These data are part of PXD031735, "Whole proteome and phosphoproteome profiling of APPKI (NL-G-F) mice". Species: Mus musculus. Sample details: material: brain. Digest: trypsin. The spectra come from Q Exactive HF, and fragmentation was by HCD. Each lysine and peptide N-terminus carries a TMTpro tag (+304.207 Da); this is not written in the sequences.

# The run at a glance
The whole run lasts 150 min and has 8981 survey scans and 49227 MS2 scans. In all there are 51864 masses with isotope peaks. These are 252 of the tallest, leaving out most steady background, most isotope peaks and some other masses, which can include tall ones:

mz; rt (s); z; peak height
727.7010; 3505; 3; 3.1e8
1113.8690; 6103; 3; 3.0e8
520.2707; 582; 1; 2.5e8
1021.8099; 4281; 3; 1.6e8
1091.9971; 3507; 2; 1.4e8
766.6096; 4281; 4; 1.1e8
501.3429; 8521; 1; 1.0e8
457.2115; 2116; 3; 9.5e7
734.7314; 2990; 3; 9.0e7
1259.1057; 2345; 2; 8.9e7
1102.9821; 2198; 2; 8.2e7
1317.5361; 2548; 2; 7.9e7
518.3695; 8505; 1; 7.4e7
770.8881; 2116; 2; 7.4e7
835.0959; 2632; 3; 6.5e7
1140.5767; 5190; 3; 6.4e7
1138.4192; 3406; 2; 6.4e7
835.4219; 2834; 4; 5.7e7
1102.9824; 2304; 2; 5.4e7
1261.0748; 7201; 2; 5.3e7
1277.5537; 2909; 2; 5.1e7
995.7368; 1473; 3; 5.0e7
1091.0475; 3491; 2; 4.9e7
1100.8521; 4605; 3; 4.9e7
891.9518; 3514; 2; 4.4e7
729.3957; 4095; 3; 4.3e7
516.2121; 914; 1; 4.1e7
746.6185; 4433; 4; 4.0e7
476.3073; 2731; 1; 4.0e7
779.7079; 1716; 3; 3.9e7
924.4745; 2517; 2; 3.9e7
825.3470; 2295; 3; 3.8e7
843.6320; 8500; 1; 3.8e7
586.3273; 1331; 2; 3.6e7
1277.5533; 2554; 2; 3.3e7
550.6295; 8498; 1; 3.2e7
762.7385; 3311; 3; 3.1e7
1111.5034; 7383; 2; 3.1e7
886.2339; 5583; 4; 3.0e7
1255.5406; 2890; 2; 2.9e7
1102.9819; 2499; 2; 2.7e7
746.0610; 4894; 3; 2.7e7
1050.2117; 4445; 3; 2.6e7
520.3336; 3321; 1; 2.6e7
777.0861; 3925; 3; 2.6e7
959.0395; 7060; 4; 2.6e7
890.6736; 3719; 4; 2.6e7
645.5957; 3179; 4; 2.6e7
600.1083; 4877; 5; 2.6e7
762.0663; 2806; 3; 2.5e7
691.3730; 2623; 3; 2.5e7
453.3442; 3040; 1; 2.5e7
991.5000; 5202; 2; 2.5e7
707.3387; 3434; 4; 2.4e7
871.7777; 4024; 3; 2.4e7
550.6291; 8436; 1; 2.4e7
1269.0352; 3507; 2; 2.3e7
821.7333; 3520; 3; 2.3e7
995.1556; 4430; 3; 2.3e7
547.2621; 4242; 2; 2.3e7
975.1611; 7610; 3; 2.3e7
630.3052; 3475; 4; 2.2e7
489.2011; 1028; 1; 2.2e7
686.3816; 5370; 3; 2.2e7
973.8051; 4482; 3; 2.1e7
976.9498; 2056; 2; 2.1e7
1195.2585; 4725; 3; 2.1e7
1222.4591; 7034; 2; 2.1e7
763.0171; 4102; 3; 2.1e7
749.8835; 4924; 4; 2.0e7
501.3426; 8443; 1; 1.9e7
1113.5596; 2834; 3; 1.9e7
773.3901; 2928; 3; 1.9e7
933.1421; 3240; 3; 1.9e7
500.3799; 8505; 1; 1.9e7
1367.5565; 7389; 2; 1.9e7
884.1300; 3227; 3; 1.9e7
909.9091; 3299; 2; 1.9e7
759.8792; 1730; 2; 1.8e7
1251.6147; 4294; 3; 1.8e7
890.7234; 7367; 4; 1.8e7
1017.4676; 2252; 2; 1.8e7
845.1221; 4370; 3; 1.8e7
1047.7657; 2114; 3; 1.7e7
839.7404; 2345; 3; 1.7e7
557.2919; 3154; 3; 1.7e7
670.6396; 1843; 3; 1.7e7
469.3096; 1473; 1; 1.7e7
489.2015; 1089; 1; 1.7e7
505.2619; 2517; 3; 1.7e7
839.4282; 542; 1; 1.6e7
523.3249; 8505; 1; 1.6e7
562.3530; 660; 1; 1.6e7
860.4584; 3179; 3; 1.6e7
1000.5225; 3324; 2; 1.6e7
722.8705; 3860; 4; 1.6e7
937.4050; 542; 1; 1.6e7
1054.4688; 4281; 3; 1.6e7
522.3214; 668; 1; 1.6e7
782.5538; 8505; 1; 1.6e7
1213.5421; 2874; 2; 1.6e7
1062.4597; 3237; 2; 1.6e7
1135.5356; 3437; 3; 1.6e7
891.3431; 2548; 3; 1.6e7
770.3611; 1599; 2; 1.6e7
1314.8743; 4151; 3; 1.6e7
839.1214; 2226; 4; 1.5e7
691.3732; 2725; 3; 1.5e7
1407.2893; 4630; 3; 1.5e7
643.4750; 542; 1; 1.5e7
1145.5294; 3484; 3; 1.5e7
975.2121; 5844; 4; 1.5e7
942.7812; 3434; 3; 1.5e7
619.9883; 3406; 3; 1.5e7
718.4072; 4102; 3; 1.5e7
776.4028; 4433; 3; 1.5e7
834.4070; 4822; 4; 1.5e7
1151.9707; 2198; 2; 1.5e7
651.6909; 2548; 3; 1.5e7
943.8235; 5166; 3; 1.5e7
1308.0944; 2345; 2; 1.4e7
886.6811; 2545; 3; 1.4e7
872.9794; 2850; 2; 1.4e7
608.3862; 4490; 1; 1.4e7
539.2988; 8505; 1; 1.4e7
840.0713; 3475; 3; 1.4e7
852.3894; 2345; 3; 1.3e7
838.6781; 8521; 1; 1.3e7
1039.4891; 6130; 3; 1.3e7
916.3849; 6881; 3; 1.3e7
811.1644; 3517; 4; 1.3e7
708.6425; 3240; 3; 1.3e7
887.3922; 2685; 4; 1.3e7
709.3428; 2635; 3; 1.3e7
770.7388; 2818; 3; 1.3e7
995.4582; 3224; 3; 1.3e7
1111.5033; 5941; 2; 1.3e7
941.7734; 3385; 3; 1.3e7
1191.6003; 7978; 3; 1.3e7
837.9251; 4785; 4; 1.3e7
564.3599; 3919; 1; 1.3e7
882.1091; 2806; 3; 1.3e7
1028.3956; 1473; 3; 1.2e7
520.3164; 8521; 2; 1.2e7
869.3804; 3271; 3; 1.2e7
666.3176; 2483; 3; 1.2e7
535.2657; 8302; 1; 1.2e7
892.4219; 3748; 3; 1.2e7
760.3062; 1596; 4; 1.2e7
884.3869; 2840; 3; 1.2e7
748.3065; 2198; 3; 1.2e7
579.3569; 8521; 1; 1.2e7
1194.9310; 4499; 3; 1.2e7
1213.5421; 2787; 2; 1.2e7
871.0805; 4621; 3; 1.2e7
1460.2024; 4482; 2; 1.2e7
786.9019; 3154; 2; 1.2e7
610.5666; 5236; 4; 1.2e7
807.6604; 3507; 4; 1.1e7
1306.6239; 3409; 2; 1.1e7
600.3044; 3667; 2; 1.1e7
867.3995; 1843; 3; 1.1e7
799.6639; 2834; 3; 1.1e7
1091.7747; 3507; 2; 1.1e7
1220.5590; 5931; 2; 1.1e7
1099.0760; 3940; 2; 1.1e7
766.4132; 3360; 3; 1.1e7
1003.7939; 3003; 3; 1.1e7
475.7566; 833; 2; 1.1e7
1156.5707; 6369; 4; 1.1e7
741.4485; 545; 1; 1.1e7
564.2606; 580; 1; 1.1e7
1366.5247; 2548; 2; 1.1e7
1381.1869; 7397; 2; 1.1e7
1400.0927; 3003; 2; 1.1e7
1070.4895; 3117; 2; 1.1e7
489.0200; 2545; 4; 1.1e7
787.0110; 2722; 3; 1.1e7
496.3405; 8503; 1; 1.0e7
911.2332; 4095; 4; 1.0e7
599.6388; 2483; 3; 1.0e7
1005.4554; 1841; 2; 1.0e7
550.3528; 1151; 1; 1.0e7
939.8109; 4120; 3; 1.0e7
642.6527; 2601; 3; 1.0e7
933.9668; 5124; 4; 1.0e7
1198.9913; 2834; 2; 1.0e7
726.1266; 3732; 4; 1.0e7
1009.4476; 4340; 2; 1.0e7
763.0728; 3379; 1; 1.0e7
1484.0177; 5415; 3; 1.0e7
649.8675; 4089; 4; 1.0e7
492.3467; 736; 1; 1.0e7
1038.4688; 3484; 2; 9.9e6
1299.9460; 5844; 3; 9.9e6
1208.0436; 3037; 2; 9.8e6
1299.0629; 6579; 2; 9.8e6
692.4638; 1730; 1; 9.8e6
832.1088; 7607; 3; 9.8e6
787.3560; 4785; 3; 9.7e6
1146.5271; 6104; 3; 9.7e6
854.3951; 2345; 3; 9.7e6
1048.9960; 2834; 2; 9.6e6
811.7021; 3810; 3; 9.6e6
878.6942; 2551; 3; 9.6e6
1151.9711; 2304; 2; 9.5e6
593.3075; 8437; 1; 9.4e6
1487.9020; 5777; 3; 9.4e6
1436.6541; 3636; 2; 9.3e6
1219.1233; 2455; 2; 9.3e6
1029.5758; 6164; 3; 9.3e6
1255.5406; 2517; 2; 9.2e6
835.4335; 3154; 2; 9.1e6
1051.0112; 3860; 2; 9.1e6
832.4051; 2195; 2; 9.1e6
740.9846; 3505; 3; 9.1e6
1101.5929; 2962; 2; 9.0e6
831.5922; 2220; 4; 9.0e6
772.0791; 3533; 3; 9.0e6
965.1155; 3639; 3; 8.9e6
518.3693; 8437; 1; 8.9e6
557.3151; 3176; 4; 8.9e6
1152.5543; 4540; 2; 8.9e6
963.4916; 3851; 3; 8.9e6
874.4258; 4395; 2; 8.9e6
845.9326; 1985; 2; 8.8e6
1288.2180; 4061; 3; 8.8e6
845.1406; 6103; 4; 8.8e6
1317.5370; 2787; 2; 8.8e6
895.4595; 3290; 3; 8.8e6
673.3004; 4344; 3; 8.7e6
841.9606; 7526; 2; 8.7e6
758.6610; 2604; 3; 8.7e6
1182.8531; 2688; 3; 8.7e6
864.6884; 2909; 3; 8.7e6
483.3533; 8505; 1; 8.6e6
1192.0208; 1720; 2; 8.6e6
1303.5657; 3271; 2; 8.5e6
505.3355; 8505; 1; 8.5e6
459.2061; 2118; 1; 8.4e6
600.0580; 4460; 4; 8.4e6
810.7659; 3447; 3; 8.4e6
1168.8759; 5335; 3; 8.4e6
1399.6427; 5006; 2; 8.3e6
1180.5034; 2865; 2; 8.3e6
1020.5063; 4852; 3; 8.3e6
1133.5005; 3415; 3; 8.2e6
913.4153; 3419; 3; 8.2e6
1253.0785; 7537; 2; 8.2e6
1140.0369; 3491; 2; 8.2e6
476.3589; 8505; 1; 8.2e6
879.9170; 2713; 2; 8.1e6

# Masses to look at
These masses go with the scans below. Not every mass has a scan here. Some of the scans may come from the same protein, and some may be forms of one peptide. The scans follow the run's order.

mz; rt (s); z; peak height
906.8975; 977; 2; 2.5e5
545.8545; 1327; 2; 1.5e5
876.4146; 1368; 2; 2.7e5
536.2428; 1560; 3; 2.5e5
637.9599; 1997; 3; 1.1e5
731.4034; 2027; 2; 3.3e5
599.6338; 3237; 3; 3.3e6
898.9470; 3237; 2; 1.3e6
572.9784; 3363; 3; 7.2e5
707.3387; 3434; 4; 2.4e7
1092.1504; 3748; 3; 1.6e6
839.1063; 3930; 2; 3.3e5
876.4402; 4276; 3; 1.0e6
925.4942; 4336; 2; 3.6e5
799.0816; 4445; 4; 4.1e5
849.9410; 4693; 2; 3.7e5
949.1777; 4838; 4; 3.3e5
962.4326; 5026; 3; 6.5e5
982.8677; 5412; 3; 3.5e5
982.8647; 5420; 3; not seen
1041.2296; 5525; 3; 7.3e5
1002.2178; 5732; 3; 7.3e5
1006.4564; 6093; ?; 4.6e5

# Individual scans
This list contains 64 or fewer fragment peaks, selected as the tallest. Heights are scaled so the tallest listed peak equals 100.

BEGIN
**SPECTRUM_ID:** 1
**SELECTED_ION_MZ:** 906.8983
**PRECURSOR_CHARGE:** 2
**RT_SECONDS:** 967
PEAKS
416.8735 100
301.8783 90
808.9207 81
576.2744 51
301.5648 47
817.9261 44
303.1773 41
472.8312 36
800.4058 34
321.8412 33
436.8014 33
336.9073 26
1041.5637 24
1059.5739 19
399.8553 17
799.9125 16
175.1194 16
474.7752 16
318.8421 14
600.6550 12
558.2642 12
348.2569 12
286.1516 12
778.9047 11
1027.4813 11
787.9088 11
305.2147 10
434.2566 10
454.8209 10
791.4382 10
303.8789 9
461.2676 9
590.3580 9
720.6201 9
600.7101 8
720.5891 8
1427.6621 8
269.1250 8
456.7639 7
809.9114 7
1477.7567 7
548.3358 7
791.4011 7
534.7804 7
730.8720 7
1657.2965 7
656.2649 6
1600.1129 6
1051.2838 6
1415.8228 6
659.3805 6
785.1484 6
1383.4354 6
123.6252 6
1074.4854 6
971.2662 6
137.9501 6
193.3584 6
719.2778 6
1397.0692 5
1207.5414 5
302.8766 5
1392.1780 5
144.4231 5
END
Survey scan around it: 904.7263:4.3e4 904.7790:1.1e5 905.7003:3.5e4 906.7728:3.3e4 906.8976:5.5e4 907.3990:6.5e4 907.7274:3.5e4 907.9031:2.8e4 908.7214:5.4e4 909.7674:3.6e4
What it could be:
#1 ERS[+79.9663]VSVDS[+79.9663]GEQR (possible)
#2 ERS[+79.9663]VS[+79.9663]VDSGEQR (unlikely)
#3 ERSVS[+79.9663]VDS[+79.9663]GEQR (unlikely)
Too few site-determining ions to place the modification firmly.
Labelled peaks, taking the likeliest candidate: [(175.1194, "y1"), (286.1516, "y2-17"), (303.1773, "y2"), (305.2147, "tag ion"), (434.2566, "b1"), (558.2642, "y5-98"), (590.3580, "b2"), (659.3805, "b3-98"), (1059.5739, "b7-98")]

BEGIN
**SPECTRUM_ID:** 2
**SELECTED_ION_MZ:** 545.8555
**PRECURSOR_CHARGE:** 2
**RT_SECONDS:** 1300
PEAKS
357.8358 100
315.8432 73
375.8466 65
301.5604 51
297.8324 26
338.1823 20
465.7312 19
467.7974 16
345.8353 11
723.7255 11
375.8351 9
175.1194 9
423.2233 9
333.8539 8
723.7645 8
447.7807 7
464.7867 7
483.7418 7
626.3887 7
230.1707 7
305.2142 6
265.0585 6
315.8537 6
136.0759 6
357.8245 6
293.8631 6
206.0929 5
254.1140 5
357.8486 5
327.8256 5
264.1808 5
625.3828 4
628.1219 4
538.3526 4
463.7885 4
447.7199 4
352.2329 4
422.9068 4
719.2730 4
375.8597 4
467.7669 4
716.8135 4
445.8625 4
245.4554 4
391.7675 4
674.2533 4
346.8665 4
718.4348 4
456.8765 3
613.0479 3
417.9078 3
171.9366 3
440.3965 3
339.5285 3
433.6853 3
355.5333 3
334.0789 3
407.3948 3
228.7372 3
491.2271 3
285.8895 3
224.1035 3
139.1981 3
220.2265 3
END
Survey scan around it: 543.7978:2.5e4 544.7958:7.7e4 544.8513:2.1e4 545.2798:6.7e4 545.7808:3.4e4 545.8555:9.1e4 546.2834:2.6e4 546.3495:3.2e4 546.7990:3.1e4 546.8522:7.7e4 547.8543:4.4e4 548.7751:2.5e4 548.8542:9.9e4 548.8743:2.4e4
What it could be: unassigned

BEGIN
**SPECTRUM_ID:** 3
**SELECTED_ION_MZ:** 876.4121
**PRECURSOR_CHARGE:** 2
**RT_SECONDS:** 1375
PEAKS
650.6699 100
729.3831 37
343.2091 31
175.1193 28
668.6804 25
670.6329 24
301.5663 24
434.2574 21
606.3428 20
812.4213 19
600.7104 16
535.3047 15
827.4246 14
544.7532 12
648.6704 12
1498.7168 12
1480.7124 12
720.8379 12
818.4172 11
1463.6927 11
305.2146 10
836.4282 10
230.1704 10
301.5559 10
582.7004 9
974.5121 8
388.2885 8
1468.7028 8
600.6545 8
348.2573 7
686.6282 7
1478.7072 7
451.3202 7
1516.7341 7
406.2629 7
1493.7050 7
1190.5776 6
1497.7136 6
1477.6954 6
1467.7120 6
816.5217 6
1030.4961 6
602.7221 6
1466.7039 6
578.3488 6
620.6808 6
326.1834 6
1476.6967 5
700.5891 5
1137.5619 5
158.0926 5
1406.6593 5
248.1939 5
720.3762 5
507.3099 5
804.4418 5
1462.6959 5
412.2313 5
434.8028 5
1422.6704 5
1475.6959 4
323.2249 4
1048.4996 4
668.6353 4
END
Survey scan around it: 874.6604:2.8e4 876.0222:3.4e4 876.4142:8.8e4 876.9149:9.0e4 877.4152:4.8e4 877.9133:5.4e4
What it could be:
#1 ETAPTSTYSS[+79.9663]PAR (probable)
#2 ETAPTS[+79.9663]TYSSPAR (unlikely)
Too few site-determining ions to place the modification firmly.
Labelled peaks, taking the likeliest candidate: [(158.0926, "y1-17"), (175.1193, "y1"), (305.2146, "tag ion"), (326.1834, "y3-17"), (343.2091, "y3"), (406.2629, "a1"), (412.2313, "y4-98"), (434.2574, "b1"), (507.3099, "a2"), (535.3047, "b2"), (578.3488, "a3"), (606.3428, "b3"), (804.4418, "b5"), (827.4246, "precursor-98^2+"), (974.5121, "b7-18"), (1048.4996, "y10-98")]

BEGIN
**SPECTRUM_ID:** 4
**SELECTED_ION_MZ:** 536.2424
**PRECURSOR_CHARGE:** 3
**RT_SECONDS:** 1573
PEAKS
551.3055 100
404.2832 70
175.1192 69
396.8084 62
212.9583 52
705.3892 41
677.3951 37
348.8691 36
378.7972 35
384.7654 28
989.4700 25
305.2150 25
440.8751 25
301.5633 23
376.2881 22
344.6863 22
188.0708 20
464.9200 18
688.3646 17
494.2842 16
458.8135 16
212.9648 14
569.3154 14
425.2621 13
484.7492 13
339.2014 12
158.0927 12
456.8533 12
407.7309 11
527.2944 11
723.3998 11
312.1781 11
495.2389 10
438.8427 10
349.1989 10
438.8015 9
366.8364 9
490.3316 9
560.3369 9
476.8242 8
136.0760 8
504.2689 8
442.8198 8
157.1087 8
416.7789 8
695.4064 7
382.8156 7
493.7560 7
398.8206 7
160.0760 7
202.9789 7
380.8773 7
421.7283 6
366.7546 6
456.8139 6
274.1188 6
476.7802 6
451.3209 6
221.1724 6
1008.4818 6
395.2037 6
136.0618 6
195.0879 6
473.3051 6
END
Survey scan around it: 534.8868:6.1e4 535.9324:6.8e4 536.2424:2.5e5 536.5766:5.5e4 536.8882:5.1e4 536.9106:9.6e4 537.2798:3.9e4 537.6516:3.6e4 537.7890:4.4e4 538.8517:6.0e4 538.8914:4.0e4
What it could be:
#1 VS[+79.9663]SYHGS[+79.9663]LHR (possible)
#2 VSS[+79.9663]YHGS[+79.9663]LHR (possible)
Too few site-determining ions to place the modification firmly.
Labelled peaks, taking the likeliest candidate: [(136.0760, "Y immonium"), (157.1087, "y1-18"), (158.0927, "y1-17"), (175.1192, "y1"), (305.2150, "tag ion"), (312.1781, "y2"), (344.6863, "y6-98^2+"), (376.2881, "a1"), (404.2832, "b1"), (425.2621, "y3"), (473.3051, "b2-98"), (494.2842, "y4-98"), (551.3055, "y5-98"), (560.3369, "b3-98"), (688.3646, "y6-98"), (723.3998, "b4-98")]

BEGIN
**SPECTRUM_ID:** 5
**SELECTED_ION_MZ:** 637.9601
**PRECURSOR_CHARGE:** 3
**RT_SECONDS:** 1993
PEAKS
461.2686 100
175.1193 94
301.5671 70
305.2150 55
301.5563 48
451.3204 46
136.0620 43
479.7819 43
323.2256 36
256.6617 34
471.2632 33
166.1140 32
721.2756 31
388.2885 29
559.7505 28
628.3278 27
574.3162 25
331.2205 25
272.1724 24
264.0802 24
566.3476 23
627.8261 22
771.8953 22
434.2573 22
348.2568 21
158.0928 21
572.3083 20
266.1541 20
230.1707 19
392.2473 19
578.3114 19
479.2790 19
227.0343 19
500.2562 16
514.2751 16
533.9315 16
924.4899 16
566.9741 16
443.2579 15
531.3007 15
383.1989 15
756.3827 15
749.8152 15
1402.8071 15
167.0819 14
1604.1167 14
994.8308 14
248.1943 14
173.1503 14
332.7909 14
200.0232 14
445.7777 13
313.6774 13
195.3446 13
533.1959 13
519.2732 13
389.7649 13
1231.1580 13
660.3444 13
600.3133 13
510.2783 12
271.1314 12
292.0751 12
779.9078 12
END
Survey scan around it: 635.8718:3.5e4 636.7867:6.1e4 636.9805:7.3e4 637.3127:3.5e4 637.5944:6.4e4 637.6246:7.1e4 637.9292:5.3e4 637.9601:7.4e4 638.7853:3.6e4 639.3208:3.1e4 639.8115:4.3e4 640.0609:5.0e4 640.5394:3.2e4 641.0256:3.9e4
What it could be:
#1 SS[+79.9663]PSEVS[+79.9663]LEAERR picked at isotope +1 (possible)
#2 SSPS[+79.9663]EVS[+79.9663]LEAERR picked at isotope +1 (unlikely)
Too few site-determining ions to place the modification firmly.
Labelled peaks, taking the likeliest candidate: [(158.0928, "y1-17"), (166.1140, "y2^2+"), (175.1193, "y1"), (266.1541, "y4^2+"), (305.2150, "tag ion"), (331.2205, "y2"), (392.2473, "b1"), (461.2686, "b2-98"), (471.2632, "y8-98^2+"), (514.2751, "y4-17"), (531.3007, "y4"), (627.8261, "y11-98^2+"), (628.3278, "y11-98^2+ iso1"), (660.3444, "y5")]

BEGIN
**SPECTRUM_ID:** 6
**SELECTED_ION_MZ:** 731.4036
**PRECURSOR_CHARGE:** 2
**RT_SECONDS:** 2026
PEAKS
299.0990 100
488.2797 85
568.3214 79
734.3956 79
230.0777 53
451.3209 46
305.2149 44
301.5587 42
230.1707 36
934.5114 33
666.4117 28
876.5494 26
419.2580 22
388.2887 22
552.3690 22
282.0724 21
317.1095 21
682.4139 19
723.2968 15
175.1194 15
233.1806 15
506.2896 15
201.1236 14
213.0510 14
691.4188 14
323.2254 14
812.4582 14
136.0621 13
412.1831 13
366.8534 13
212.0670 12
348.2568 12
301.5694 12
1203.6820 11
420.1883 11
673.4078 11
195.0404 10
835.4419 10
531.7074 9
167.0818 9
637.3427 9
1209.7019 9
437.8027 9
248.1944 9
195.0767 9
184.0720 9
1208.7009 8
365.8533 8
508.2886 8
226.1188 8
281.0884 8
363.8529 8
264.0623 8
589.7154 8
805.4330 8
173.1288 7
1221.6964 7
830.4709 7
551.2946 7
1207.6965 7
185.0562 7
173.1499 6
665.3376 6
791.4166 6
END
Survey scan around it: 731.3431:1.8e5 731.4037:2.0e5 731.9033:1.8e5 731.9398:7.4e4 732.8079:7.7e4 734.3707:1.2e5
What it could be:
#1 NS[+79.9663]PINTK (confident)
Labelled peaks: [(305.2149, "tag ion"), (419.2580, "b1"), (451.3209, "y1"), (488.2797, "b2-98"), (552.3690, "y2"), (666.4117, "y3"), (682.4139, "precursor-98^2+"), (812.4582, "b5-98"), (876.5494, "y5")]

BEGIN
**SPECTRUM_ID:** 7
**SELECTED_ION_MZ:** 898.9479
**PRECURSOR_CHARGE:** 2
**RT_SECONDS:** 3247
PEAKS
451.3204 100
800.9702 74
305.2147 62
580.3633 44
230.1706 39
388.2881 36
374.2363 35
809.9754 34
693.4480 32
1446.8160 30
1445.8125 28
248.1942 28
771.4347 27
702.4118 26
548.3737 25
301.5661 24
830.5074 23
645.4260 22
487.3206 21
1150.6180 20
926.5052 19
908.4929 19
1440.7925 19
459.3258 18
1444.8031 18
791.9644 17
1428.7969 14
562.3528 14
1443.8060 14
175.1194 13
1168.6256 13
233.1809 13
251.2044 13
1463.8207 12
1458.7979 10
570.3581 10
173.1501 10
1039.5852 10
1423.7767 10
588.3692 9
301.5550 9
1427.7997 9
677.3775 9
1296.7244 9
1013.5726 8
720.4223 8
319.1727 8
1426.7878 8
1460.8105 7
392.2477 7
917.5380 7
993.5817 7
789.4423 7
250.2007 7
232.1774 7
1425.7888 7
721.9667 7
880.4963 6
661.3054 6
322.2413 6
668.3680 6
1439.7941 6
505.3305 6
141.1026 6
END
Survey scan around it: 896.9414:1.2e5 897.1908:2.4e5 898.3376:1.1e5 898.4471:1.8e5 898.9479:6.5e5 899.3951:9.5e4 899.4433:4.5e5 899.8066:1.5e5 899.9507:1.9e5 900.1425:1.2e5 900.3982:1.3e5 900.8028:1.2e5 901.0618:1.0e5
What it could be:
#1 SLT[+79.9663]NS[+79.9663]HLEK (probable)
Labelled peaks: [(305.2147, "tag ion"), (392.2477, "b1"), (451.3204, "y1"), (487.3206, "b2-18"), (505.3305, "b2"), (562.3528, "y2-18"), (580.3633, "y2"), (588.3692, "b3-98"), (693.4480, "y3"), (702.4118, "b4-98"), (830.5074, "y4"), (1013.5726, "y6-98")]

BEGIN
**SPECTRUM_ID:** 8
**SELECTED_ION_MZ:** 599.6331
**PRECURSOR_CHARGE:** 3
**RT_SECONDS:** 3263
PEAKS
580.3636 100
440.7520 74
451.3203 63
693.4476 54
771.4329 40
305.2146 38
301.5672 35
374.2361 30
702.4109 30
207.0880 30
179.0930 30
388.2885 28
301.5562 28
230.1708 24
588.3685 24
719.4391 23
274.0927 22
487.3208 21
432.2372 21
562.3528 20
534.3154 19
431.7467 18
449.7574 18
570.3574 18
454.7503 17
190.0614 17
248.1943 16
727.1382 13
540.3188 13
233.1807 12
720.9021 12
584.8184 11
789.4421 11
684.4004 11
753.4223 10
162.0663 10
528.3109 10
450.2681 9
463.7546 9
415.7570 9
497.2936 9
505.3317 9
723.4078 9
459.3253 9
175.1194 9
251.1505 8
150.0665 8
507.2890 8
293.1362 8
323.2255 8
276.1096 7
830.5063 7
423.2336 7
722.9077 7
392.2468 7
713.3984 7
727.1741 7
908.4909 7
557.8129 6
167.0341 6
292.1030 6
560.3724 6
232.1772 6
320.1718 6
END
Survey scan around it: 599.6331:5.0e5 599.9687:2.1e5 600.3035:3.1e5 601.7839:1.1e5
The same neutral mass as scan 7, at another charge and at about the same time. Shared peaks include that scan's b1, b2, y1, y2, y3 and y4.
What it could be:
#1 SLT[+79.9663]NS[+79.9663]HLEK (probable)
#2 S[+79.9663]LTNS[+79.9663]HLEK (unlikely)
Too few site-determining ions to place the modification firmly.
Labelled peaks, taking the likeliest candidate: [(305.2146, "tag ion"), (392.2468, "b1"), (415.7570, "y4^2+"), (450.2681, "y5-98^2+"), (451.3203, "y1"), (487.3208, "b2-18"), (505.3317, "b2"), (507.2890, "y6-98^2+"), (562.3528, "y2-18"), (580.3636, "y2"), (588.3685, "b3-98"), (693.4476, "y3"), (702.4109, "b4-98"), (830.5063, "y4")]

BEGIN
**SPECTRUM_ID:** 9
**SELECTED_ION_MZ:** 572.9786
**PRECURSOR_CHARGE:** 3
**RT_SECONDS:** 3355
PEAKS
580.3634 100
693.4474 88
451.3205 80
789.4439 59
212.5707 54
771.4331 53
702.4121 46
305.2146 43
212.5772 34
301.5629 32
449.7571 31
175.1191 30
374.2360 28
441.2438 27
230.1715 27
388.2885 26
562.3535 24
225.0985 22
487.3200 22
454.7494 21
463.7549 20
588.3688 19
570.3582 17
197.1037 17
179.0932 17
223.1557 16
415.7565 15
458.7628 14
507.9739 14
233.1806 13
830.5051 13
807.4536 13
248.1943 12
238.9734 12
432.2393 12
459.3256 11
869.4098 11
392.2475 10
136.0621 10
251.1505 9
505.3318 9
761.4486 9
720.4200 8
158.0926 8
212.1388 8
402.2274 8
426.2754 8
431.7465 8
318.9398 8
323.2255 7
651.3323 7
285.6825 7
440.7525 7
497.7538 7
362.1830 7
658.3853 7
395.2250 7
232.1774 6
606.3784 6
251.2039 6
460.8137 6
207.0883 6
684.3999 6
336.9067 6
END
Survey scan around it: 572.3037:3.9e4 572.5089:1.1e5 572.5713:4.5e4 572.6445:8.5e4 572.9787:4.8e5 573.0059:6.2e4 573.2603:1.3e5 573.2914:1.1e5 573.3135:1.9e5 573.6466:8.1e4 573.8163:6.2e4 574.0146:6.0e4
Against scan 8, this peptide measures about 79.96 Da lighter. Recurring here: that scan's b1, b2, y1, y2, y3, y4 and y4^2+.
What it could be:
#1 SLTNS[+79.9663]HLEK (possible)
#2 SLT[+79.9663]NSHLEK (possible)
Too few site-determining ions to place the modification firmly.
Labelled peaks, taking the likeliest candidate: [(223.1557, "internal HL-28"), (251.1505, "internal HL"), (305.2146, "tag ion"), (392.2475, "b1"), (415.7565, "y4^2+"), (451.3205, "y1"), (463.7549, "b6-98^2+"), (487.3200, "b2-18"), (505.3318, "b2"), (562.3535, "y2-18"), (580.3634, "y2"), (588.3688, "b3-18"), (606.3784, "b3"), (693.4474, "y3"), (702.4121, "b4-18"), (720.4200, "b4"), (789.4439, "b5-98"), (830.5051, "y4"), (869.4098, "b5-18")]

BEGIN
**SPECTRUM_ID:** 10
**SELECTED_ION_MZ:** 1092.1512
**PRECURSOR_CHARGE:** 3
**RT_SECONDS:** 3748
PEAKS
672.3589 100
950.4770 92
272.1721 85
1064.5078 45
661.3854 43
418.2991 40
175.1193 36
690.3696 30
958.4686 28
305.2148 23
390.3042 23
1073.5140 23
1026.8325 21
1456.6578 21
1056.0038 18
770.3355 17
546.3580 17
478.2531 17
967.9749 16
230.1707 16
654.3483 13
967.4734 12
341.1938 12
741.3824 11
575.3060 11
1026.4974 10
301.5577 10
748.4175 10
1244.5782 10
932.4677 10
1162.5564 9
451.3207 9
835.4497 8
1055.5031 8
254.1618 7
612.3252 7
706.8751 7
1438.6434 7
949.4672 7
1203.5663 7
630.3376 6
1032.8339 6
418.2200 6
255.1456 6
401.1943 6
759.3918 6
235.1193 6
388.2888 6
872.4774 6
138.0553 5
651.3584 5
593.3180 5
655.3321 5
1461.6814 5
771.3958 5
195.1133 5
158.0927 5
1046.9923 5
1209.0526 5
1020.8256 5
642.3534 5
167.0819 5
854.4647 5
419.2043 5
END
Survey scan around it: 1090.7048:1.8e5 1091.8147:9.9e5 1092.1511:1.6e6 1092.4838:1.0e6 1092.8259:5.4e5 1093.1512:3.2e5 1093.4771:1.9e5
What it could be:
#1 LQDSSDPDT[+79.9663]GSEEEVSSRLSPPHS[+79.9663]PR picked at isotope +1 (possible)
#2 LQDSSDPDTGS[+79.9663]EEEVSSRLSPPHS[+79.9663]PR picked at isotope +1 (possible)
#3 LQDSSDPDTGSEEEVS[+79.9663]SRLSPPHS[+79.9663]PR picked at isotope +1 (unlikely)
#4 LQDSSDPDTGSEEEVSS[+79.9663]RLSPPHS[+79.9663]PR picked at isotope +1 (unlikely)
Too few site-determining ions to place the modification firmly.
Labelled peaks, taking the likeliest candidate: [(158.0927, "y1-17"), (175.1193, "y1"), (195.1133, "internal PP"), (235.1193, "internal PH"), (254.1618, "y2-18"), (255.1456, "y2-17"), (272.1721, "y2"), (305.2148, "tag ion"), (341.1938, "y3-98"), (390.3042, "a1"), (418.2991, "b1"), (419.2043, "internal SPPH"), (478.2531, "y4-98"), (546.3580, "b2"), (575.3060, "y5-98"), (651.3584, "y12-98^2+"), (661.3854, "b3"), (672.3589, "y6-98"), (748.4175, "b4"), (759.3918, "y7-98"), (770.3355, "y6"), (835.4497, "b5"), (872.4774, "y8-98"), (932.4677, "b6-18"), (950.4770, "b6"), (1162.5564, "b8"), (1203.5663, "b20-98^2+")]

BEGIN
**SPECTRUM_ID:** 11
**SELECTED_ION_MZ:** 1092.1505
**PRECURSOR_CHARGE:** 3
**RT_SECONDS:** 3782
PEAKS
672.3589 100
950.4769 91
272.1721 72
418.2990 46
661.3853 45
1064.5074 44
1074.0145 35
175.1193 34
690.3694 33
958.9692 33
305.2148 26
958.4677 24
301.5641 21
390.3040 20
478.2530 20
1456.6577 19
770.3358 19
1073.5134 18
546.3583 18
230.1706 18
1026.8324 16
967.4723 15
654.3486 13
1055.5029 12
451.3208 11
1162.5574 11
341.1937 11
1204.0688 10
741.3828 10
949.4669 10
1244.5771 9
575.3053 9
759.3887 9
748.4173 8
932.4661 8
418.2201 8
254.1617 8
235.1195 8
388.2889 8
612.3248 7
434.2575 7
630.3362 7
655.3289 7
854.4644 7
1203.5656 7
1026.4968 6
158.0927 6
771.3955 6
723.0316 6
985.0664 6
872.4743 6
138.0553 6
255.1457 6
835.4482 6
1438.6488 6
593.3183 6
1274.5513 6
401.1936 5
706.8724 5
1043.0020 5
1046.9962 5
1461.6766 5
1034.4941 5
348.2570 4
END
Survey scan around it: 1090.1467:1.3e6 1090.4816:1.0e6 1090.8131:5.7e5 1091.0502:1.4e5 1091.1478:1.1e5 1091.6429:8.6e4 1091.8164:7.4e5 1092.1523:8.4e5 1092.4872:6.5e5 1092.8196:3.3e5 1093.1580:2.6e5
What it could be:
#1 LQDSSDPDTGSEEEVS[+79.9663]SRLSPPHS[+79.9663]PR picked at isotope +1 (unlikely)
#2 LQDSSDPDTGS[+79.9663]EEEVSSRLSPPHS[+79.9663]PR picked at isotope +1 (unlikely)
#3 LQDSSDPDTGSEEEVSS[+79.9663]RLSPPHS[+79.9663]PR picked at isotope +1 (unlikely)
#4 LQDSSDPDT[+79.9663]GSEEEVSSRLSPPHS[+79.9663]PR picked at isotope +1 (unlikely)
Too few site-determining ions to place the modification firmly.
Labelled peaks, taking the likeliest candidate: [(158.0927, "y1-17"), (175.1193, "y1"), (235.1195, "internal PH"), (254.1617, "y2-18"), (255.1457, "y2-17"), (272.1721, "y2"), (305.2148, "tag ion"), (341.1937, "y3-98"), (390.3040, "a1"), (418.2990, "b1"), (478.2530, "y4-98"), (546.3583, "b2"), (575.3053, "y5-98"), (661.3853, "b3"), (672.3589, "y6-98"), (748.4173, "b4"), (759.3887, "y7-98"), (770.3358, "y6"), (835.4482, "b5"), (872.4743, "y8-98"), (932.4661, "b6-18"), (950.4769, "b6"), (1162.5574, "b8"), (1203.5656, "b20-98^2+"), (1204.0688, "b20-98^2+ iso1")]

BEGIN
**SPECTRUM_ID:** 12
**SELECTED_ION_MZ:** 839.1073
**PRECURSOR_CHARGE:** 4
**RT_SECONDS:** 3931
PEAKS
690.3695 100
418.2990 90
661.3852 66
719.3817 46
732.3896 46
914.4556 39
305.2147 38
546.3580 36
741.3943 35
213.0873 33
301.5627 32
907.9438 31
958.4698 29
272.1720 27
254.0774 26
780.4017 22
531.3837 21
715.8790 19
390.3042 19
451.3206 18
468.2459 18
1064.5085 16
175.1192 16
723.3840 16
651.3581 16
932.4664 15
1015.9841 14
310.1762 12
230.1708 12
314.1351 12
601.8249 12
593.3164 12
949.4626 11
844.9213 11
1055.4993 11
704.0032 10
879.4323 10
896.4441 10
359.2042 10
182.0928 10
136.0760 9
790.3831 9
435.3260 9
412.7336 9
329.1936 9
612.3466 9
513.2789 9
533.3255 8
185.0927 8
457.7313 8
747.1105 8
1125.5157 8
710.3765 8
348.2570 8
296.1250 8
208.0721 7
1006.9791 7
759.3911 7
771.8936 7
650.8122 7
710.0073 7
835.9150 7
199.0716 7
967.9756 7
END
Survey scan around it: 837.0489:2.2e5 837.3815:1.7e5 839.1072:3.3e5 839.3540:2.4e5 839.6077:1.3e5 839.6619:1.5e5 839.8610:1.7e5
What it could be:
#1 LQDS[+79.9663]SDPDTGS[+79.9663]EEEVSSRLS[+79.9663]PPHSPR (unlikely)
#2 LQDSS[+79.9663]DPDTGS[+79.9663]EEEVSSRLS[+79.9663]PPHSPR (unlikely)
#3 LQDS[+79.9663]SDPDT[+79.9663]GSEEEVSSRLS[+79.9663]PPHSPR (unlikely)
#4 LQDSS[+79.9663]DPDT[+79.9663]GSEEEVSSRLS[+79.9663]PPHSPR (unlikely)
Too few site-determining ions to place the modification firmly.
Labelled peaks, taking the likeliest candidate: [(175.1192, "y1"), (272.1720, "y2"), (296.1250, "internal PDT-18"), (305.2147, "tag ion"), (314.1351, "internal PDT"), (359.2042, "y3"), (390.3042, "a1"), (418.2990, "b1"), (546.3580, "b2"), (593.3164, "y5"), (601.8249, "y11-98^2+"), (650.8122, "y11^2+"), (651.3581, "y12-98^2+"), (661.3852, "b3"), (690.3695, "y6"), (715.8790, "y13-98^2+"), (759.3911, "y7-98"), (780.4017, "y14-98^2+"), (844.9213, "y15-98^2+"), (932.4664, "b6-98")]

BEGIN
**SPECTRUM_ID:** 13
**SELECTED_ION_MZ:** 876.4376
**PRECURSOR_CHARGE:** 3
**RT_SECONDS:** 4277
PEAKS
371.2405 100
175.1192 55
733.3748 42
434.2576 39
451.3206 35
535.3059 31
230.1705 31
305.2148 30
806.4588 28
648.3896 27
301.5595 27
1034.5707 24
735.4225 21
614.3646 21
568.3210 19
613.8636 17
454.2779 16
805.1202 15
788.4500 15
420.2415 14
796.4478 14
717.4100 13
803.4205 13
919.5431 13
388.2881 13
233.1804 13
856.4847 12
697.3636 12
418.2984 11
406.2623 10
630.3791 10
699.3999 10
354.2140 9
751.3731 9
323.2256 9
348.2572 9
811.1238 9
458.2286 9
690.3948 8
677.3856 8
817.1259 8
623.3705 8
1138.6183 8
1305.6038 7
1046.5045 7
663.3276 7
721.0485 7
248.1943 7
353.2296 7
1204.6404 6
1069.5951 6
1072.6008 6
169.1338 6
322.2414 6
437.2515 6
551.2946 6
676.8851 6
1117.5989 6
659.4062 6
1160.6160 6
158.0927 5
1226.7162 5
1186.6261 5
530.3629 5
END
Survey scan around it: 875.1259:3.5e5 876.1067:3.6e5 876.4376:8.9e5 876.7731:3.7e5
What it could be:
#1 ETISAIDT[+79.9663]SPKENT[+79.9663]PVR picked at isotope +1 (likely)
#2 ETISAIDTS[+79.9663]PKENT[+79.9663]PVR picked at isotope +1 (unlikely)
Too few site-determining ions to place the modification firmly.
Labelled peaks, taking the likeliest candidate: [(158.0927, "y1-17"), (175.1192, "y1"), (305.2148, "tag ion"), (353.2296, "y3-18"), (354.2140, "y3-17"), (371.2405, "y3"), (406.2623, "a1"), (434.2576, "b1"), (454.2779, "y4-98"), (530.3629, "internal PK"), (535.3059, "b2"), (568.3210, "y5-98"), (613.8636, "y8-98^2+"), (614.3646, "y8-98^2+ iso1"), (630.3791, "b3-18"), (648.3896, "b3"), (659.4062, "internal PKE"), (697.3636, "y6-98"), (717.4100, "b4-18"), (735.4225, "b4"), (788.4500, "b5-18"), (806.4588, "b5"), (919.5431, "b6"), (1034.5707, "b7"), (1046.5045, "y15^2+"), (1117.5989, "b8-98"), (1204.6404, "b9-98"), (1226.7162, "y8-98")]

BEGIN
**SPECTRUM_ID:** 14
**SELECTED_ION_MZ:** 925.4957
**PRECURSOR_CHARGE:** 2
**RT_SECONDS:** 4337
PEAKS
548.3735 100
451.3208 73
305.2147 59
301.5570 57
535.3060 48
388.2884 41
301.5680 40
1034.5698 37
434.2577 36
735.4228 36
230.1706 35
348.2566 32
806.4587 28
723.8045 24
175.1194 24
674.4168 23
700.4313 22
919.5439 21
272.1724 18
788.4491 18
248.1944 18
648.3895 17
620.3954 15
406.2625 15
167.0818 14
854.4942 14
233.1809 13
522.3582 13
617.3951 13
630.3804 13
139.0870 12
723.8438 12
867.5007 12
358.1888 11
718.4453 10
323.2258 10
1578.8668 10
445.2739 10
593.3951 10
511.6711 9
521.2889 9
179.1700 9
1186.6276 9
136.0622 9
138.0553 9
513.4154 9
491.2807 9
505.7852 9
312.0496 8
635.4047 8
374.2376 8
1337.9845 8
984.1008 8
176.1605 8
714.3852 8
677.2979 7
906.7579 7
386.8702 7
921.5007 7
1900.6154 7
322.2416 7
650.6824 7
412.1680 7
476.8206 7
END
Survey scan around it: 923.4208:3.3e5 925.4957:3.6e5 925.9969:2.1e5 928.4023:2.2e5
What it could be:
#1 ETISAIDTS[+79.9663]PK (likely)
#2 ETISAIDT[+79.9663]SPK (unlikely)
Too few site-determining ions to place the modification firmly.
Labelled peaks, taking the likeliest candidate: [(305.2147, "tag ion"), (406.2625, "a1"), (434.2577, "b1"), (451.3208, "y1"), (535.3060, "b2"), (548.3735, "y2"), (617.3951, "y3-98"), (620.3954, "a3"), (630.3804, "b3-18"), (648.3895, "b3"), (718.4453, "y4-98"), (735.4228, "b4"), (788.4491, "b5-18"), (806.4587, "b5"), (919.5439, "b6"), (1034.5698, "b7")]

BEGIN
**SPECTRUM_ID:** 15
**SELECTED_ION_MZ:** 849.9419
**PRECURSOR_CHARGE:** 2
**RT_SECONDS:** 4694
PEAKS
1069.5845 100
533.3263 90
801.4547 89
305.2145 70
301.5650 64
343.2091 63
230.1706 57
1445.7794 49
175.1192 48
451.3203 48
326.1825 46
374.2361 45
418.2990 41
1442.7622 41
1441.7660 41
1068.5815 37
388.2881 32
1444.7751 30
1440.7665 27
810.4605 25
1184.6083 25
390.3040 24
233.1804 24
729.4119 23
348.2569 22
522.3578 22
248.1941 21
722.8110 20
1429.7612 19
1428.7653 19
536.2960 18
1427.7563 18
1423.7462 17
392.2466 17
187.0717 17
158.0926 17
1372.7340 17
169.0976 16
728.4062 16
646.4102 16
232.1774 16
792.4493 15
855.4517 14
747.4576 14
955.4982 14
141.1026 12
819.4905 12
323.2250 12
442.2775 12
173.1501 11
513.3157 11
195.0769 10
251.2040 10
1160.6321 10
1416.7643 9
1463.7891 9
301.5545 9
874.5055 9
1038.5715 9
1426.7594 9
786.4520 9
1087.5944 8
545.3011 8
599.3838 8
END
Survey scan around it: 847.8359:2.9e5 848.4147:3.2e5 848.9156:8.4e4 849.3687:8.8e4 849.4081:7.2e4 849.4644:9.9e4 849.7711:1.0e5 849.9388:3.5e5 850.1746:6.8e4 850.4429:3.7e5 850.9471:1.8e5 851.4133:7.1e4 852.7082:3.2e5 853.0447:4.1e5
What it could be:
#1 LDLTGS[+79.9663]GGTAVPAR (probable)
Labelled peaks: [(158.0926, "y1-17"), (175.1192, "y1"), (305.2145, "tag ion"), (326.1825, "y3-17"), (343.2091, "y3"), (390.3040, "a1"), (418.2990, "b1"), (442.2775, "y4"), (513.3157, "y5"), (533.3263, "b2"), (646.4102, "b3"), (728.4062, "y8"), (747.4576, "b4"), (955.4982, "y11-98"), (1068.5815, "y12-98")]

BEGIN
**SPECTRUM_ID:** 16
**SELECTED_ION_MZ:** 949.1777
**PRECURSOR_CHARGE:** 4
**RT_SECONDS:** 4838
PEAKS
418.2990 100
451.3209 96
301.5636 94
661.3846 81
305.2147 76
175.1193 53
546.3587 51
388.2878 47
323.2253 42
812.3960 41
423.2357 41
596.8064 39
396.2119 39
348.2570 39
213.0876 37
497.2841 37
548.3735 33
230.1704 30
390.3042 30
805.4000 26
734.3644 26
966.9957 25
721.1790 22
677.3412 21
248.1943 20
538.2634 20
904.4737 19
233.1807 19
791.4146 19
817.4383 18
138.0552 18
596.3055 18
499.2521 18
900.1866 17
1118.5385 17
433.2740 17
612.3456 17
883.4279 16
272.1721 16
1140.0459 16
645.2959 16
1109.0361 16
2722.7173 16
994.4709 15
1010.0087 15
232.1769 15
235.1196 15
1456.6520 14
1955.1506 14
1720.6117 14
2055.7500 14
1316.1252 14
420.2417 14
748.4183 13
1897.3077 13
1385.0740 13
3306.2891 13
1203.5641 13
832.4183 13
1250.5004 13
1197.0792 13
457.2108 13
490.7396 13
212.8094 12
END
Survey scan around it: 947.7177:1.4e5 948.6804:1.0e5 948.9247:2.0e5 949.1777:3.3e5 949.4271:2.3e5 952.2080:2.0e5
What it could be:
#1 LQDSSDPDTGSEEEVSSRLS[+79.9663]PPHS[+79.9663]PRDFTR picked at isotope +1 (possible)
#2 LQDSS[+79.9663]DPDTGSEEEVSSRLSPPHS[+79.9663]PRDFTR picked at isotope +1 (unlikely)
Too few site-determining ions to place the modification firmly.
Labelled peaks, taking the likeliest candidate: [(175.1193, "y1"), (305.2147, "tag ion"), (390.3042, "a1"), (396.2119, "y6^2+"), (418.2990, "b1"), (423.2357, "y3"), (499.2521, "y8-98^2+"), (538.2634, "y4"), (546.3587, "b2"), (596.3055, "y10-98^2+"), (596.8064, "y10-98^2+ iso1"), (645.2959, "y10^2+"), (661.3846, "b3"), (677.3412, "y5-17"), (748.4183, "b4"), (791.4146, "y6"), (817.4383, "b5-18"), (1203.5641, "b20-98^2+")]

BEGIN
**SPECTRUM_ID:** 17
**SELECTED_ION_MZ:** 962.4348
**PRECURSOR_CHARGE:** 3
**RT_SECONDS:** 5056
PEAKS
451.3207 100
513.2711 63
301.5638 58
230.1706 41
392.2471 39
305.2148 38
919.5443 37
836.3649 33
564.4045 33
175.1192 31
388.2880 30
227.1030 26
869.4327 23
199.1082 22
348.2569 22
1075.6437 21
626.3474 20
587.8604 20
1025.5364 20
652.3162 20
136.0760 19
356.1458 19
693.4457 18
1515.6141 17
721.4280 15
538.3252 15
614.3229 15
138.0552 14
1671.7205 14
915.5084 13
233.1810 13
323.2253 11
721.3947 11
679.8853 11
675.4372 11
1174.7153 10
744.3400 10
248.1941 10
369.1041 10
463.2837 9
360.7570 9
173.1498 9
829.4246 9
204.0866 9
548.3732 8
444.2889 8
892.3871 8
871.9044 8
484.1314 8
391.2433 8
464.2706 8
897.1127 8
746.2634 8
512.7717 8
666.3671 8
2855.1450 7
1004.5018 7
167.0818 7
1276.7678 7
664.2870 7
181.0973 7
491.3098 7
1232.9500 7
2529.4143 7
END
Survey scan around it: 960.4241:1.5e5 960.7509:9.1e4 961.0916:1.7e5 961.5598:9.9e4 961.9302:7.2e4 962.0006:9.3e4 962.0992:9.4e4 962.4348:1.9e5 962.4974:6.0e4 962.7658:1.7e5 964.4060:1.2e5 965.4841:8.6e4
What it could be:
#1 SAYQDYDS[+79.9663]DS[+79.9663]DVPEELKR (possible)
#2 SAYQDY[+79.9663]DSDS[+79.9663]DVPEELKR (possible)
Too few site-determining ions to place the modification firmly.
Labelled peaks, taking the likeliest candidate: [(136.0760, "Y immonium"), (175.1192, "y1"), (305.2148, "tag ion"), (360.7570, "y3^2+"), (392.2471, "b1"), (463.2837, "b2"), (538.3252, "y6^2+"), (587.8604, "y7^2+"), (626.3474, "b3"), (679.8853, "y9-98^2+"), (869.4327, "b5"), (1075.6437, "y6"), (1174.7153, "y7")]

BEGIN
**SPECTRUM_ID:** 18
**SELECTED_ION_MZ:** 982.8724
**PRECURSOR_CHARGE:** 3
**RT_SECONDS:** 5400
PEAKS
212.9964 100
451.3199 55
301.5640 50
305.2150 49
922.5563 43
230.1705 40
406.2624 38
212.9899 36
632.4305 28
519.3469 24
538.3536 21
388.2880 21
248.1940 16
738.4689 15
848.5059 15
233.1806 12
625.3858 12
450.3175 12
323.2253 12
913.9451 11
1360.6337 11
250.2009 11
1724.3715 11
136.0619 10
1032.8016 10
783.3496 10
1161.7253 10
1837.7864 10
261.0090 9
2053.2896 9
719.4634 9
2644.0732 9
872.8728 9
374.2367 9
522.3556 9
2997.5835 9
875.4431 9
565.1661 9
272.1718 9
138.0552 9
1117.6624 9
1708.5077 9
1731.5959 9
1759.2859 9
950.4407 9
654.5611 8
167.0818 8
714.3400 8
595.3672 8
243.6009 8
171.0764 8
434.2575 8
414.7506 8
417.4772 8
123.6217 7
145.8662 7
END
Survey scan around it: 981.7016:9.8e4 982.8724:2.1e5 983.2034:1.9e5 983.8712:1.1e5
What it could be:
#1 TLLSETSSQSSKS[+79.9663]PSLSSK (unlikely)
#2 TLLSET[+79.9663]SSQSSKSPSLSSK (unlikely)
#3 TLLSETS[+79.9663]SQSSKSPSLSSK (unlikely)
#4 TLLSETSS[+79.9663]QSSKSPSLSSK (unlikely)
Too few site-determining ions to place the modification firmly.
Labelled peaks, taking the likeliest candidate: [(305.2150, "tag ion"), (406.2624, "b1"), (451.3199, "y1"), (519.3469, "b2"), (538.3536, "y2"), (625.3858, "y3"), (632.4305, "b3"), (719.4634, "b4"), (738.4689, "y4"), (848.5059, "b5"), (922.5563, "y6")]

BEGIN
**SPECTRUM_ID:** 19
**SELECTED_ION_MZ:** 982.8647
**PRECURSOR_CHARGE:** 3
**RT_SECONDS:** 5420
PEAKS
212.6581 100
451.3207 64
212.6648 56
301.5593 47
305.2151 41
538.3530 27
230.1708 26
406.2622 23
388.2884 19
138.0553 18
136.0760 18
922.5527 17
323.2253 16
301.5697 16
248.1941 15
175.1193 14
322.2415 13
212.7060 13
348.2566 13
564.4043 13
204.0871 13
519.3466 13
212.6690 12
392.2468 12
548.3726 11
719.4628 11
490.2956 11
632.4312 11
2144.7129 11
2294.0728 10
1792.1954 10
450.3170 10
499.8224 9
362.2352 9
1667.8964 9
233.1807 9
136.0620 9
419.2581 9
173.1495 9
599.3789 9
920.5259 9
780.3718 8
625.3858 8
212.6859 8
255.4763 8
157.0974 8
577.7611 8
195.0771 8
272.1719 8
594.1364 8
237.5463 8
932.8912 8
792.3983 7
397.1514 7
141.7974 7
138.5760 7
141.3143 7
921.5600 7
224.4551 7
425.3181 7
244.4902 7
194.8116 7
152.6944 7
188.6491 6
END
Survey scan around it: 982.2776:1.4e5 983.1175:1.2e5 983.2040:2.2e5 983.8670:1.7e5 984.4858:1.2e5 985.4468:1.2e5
What it could be:
#1 TLLSET[+79.9663]SSQSSKSPSLSSK (unlikely)
#2 TLLSETS[+79.9663]SQSSKSPSLSSK (unlikely)
#3 TLLSETSS[+79.9663]QSSKSPSLSSK (unlikely)
#4 TLLSETSSQSSKS[+79.9663]PSLSSK (unlikely)
Too few site-determining ions to place the modification firmly.
Labelled peaks, taking the likeliest candidate: [(305.2151, "tag ion"), (406.2622, "b1"), (451.3207, "y1"), (519.3466, "b2"), (538.3530, "y2"), (625.3858, "y3"), (632.4312, "b3"), (719.4628, "b4"), (920.5259, "b12-98^2+"), (922.5527, "y6")]

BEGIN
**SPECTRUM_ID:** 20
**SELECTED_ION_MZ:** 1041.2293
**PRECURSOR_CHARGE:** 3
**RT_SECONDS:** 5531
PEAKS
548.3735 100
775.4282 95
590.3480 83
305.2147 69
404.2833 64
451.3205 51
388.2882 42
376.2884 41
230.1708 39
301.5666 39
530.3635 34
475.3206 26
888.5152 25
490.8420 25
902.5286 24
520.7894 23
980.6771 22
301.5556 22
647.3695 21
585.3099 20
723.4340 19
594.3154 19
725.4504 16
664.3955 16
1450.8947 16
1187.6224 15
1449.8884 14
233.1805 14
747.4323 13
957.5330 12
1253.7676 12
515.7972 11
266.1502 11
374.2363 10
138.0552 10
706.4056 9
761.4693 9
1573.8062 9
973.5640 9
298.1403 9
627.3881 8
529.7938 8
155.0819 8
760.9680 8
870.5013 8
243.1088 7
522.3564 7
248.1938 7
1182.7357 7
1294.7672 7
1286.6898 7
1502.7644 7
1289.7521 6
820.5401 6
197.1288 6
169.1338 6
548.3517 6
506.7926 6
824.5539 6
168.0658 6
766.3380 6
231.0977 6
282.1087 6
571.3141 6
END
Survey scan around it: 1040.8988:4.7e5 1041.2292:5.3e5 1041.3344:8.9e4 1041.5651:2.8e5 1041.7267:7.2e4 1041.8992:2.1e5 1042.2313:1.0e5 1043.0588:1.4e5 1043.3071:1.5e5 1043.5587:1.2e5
What it could be:
#1 VADGQIS[+79.9663]TEVSEAPVASDKPK picked at isotope +1 (likely)
#2 VADGQIST[+79.9663]EVSEAPVASDKPK picked at isotope +1 (unlikely)
Too few site-determining ions to place the modification firmly.
Labelled peaks, taking the likeliest candidate: [(169.1338, "internal PV-28"), (197.1288, "internal PV"), (231.0977, "internal TE"), (298.1403, "internal EAP"), (305.2147, "tag ion"), (376.2884, "a1"), (404.2833, "b1"), (451.3205, "y1"), (475.3206, "b2"), (490.8420, "y3^2+"), (530.3635, "y2-18"), (548.3517, "y4^2+"), (548.3735, "y2"), (590.3480, "b3"), (627.3881, "y6^2+"), (647.3695, "b4"), (706.4056, "internal ASDK"), (725.4504, "y8^2+"), (747.4323, "a5"), (760.9680, "y9^2+"), (761.4693, "y9^2+ iso1"), (775.4282, "b5"), (870.5013, "b6-18"), (888.5152, "b6"), (902.5286, "internal PVASDK"), (957.5330, "b7-98"), (980.6771, "y3"), (1182.7357, "y5"), (1187.6224, "b9-98"), (1253.7676, "y6"), (1286.6898, "b10-98"), (1449.8884, "y8"), (1450.8947, "y8 iso1"), (1502.7644, "b12-98"), (1573.8062, "b13-98")]

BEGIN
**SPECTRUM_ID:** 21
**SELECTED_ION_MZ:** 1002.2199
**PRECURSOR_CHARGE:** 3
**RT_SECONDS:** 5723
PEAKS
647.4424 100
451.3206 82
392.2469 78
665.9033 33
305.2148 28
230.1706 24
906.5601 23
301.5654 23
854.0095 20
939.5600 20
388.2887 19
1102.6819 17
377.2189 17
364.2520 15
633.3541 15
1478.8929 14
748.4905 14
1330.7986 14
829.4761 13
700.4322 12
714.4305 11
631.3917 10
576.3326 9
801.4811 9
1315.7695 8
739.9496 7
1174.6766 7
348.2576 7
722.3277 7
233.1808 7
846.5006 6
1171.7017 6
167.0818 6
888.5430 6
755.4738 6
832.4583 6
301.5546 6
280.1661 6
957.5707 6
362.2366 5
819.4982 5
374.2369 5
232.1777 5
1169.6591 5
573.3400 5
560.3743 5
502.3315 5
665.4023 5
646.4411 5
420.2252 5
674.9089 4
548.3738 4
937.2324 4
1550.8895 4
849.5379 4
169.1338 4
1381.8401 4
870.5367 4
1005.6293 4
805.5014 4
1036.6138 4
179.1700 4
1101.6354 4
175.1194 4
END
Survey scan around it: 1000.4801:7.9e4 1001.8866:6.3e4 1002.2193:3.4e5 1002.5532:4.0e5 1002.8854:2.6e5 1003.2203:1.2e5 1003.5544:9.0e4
What it could be:
#1 SPSGPVKS[+79.9663]PPLS[+79.9663]PVGTTPVK (confident)
Labelled peaks: [(305.2148, "tag ion"), (364.2520, "a1"), (392.2469, "b1"), (451.3206, "y1"), (576.3326, "b3"), (631.3917, "b7^2+"), (633.3541, "b4"), (647.4424, "y3"), (665.9033, "b8-98^2+"), (714.4305, "b9-98^2+"), (739.9496, "y12-98^2+"), (748.4905, "y4"), (801.4811, "a6"), (819.4982, "b11-98^2+"), (829.4761, "b6"), (849.5379, "y5"), (870.5367, "internal PSGPVK"), (888.5430, "y6-18"), (906.5601, "y6"), (1005.6293, "y7"), (1102.6819, "y8"), (1171.7017, "y9-98"), (1330.7986, "b8-98"), (1381.8401, "y11-98"), (1478.8929, "y12-98")]

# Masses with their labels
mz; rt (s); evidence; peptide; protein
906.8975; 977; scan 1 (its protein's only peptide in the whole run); ERS[+79.9663]VSVDS[+79.9663]GEQR (only a guess); Bcl9l, if the peptide is right (rests on one peptide)
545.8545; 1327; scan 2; no label; -
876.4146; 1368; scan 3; ETAPTSTYSS[+79.9663]PAR (site uncertain); Hspa12a
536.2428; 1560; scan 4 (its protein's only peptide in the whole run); VS[+79.9663]SYHGS[+79.9663]LHR (site uncertain); Fzd3 (rests on one peptide)
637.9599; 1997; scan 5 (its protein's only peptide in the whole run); SS[+79.9663]PSEVS[+79.9663]LEAERR picked at isotope +1 (uncertain); Tmem63c, if the peptide is right (rests on one peptide)
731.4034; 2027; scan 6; NS[+79.9663]PINTK; Arpc5l
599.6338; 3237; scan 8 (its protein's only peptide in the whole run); SLT[+79.9663]NS[+79.9663]HLEK (site uncertain); Slc38a1 (rests on one peptide)
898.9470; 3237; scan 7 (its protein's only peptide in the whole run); SLT[+79.9663]NS[+79.9663]HLEK; Slc38a1 (rests on one peptide)
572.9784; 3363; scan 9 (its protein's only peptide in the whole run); SLTNS[+79.9663]HLEK (site uncertain); Slc38a1 (rests on one peptide)
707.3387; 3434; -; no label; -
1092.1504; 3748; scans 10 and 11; LQDSSDPDT[+79.9663]GSEEEVSSRLSPPHS[+79.9663]PR picked at isotope +1 (site uncertain); Arhgef2
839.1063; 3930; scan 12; LQDS[+79.9663]SDPDTGS[+79.9663]EEEVSSRLS[+79.9663]PPHSPR (site uncertain); Arhgef2
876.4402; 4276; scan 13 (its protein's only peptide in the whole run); ETISAIDT[+79.9663]SPKENT[+79.9663]PVR picked at isotope +1 (site uncertain); Shisa6 (rests on one peptide)
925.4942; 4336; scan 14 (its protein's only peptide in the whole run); ETISAIDTS[+79.9663]PK (site uncertain); Shisa6 (rests on one peptide)
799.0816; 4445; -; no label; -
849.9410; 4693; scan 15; LDLTGS[+79.9663]GGTAVPAR; Hspa12a
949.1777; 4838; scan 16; LQDSSDPDTGSEEEVSSRLS[+79.9663]PPHS[+79.9663]PRDFTR picked at isotope +1 (only a guess); Arhgef2, if the peptide is right
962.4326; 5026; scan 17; SAYQDYDS[+79.9663]DS[+79.9663]DVPEELKR (site uncertain); Vps50
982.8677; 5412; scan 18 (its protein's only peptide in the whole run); TLLSETSSQSSKS[+79.9663]PSLSSK (site uncertain); Usp24 (rests on one peptide)
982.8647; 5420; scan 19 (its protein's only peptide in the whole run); TLLSET[+79.9663]SSQSSKSPSLSSK (only a guess); Usp24, if the peptide is right (rests on one peptide)
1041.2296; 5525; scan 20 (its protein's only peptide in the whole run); VADGQIS[+79.9663]TEVSEAPVASDKPK picked at isotope +1 (site uncertain); Slc6a1 (rests on one peptide)
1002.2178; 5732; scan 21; SPSGPVKS[+79.9663]PPLS[+79.9663]PVGTTPVK; Ashwin (Q922M7)
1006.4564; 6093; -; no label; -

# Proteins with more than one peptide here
- Scans 3 and 15: 2 peptides of Heat shock 70 kDa protein 12A (Hspa12a, Q8K0U4). These scans cover residues 15-27 and 626-639 of its 675 residues.
- Scans 13 and 14: 2 peptides of Protein shisa-6 (Shisa6, Q3UH99). These scans cover residues 239-255 of its 525 residues.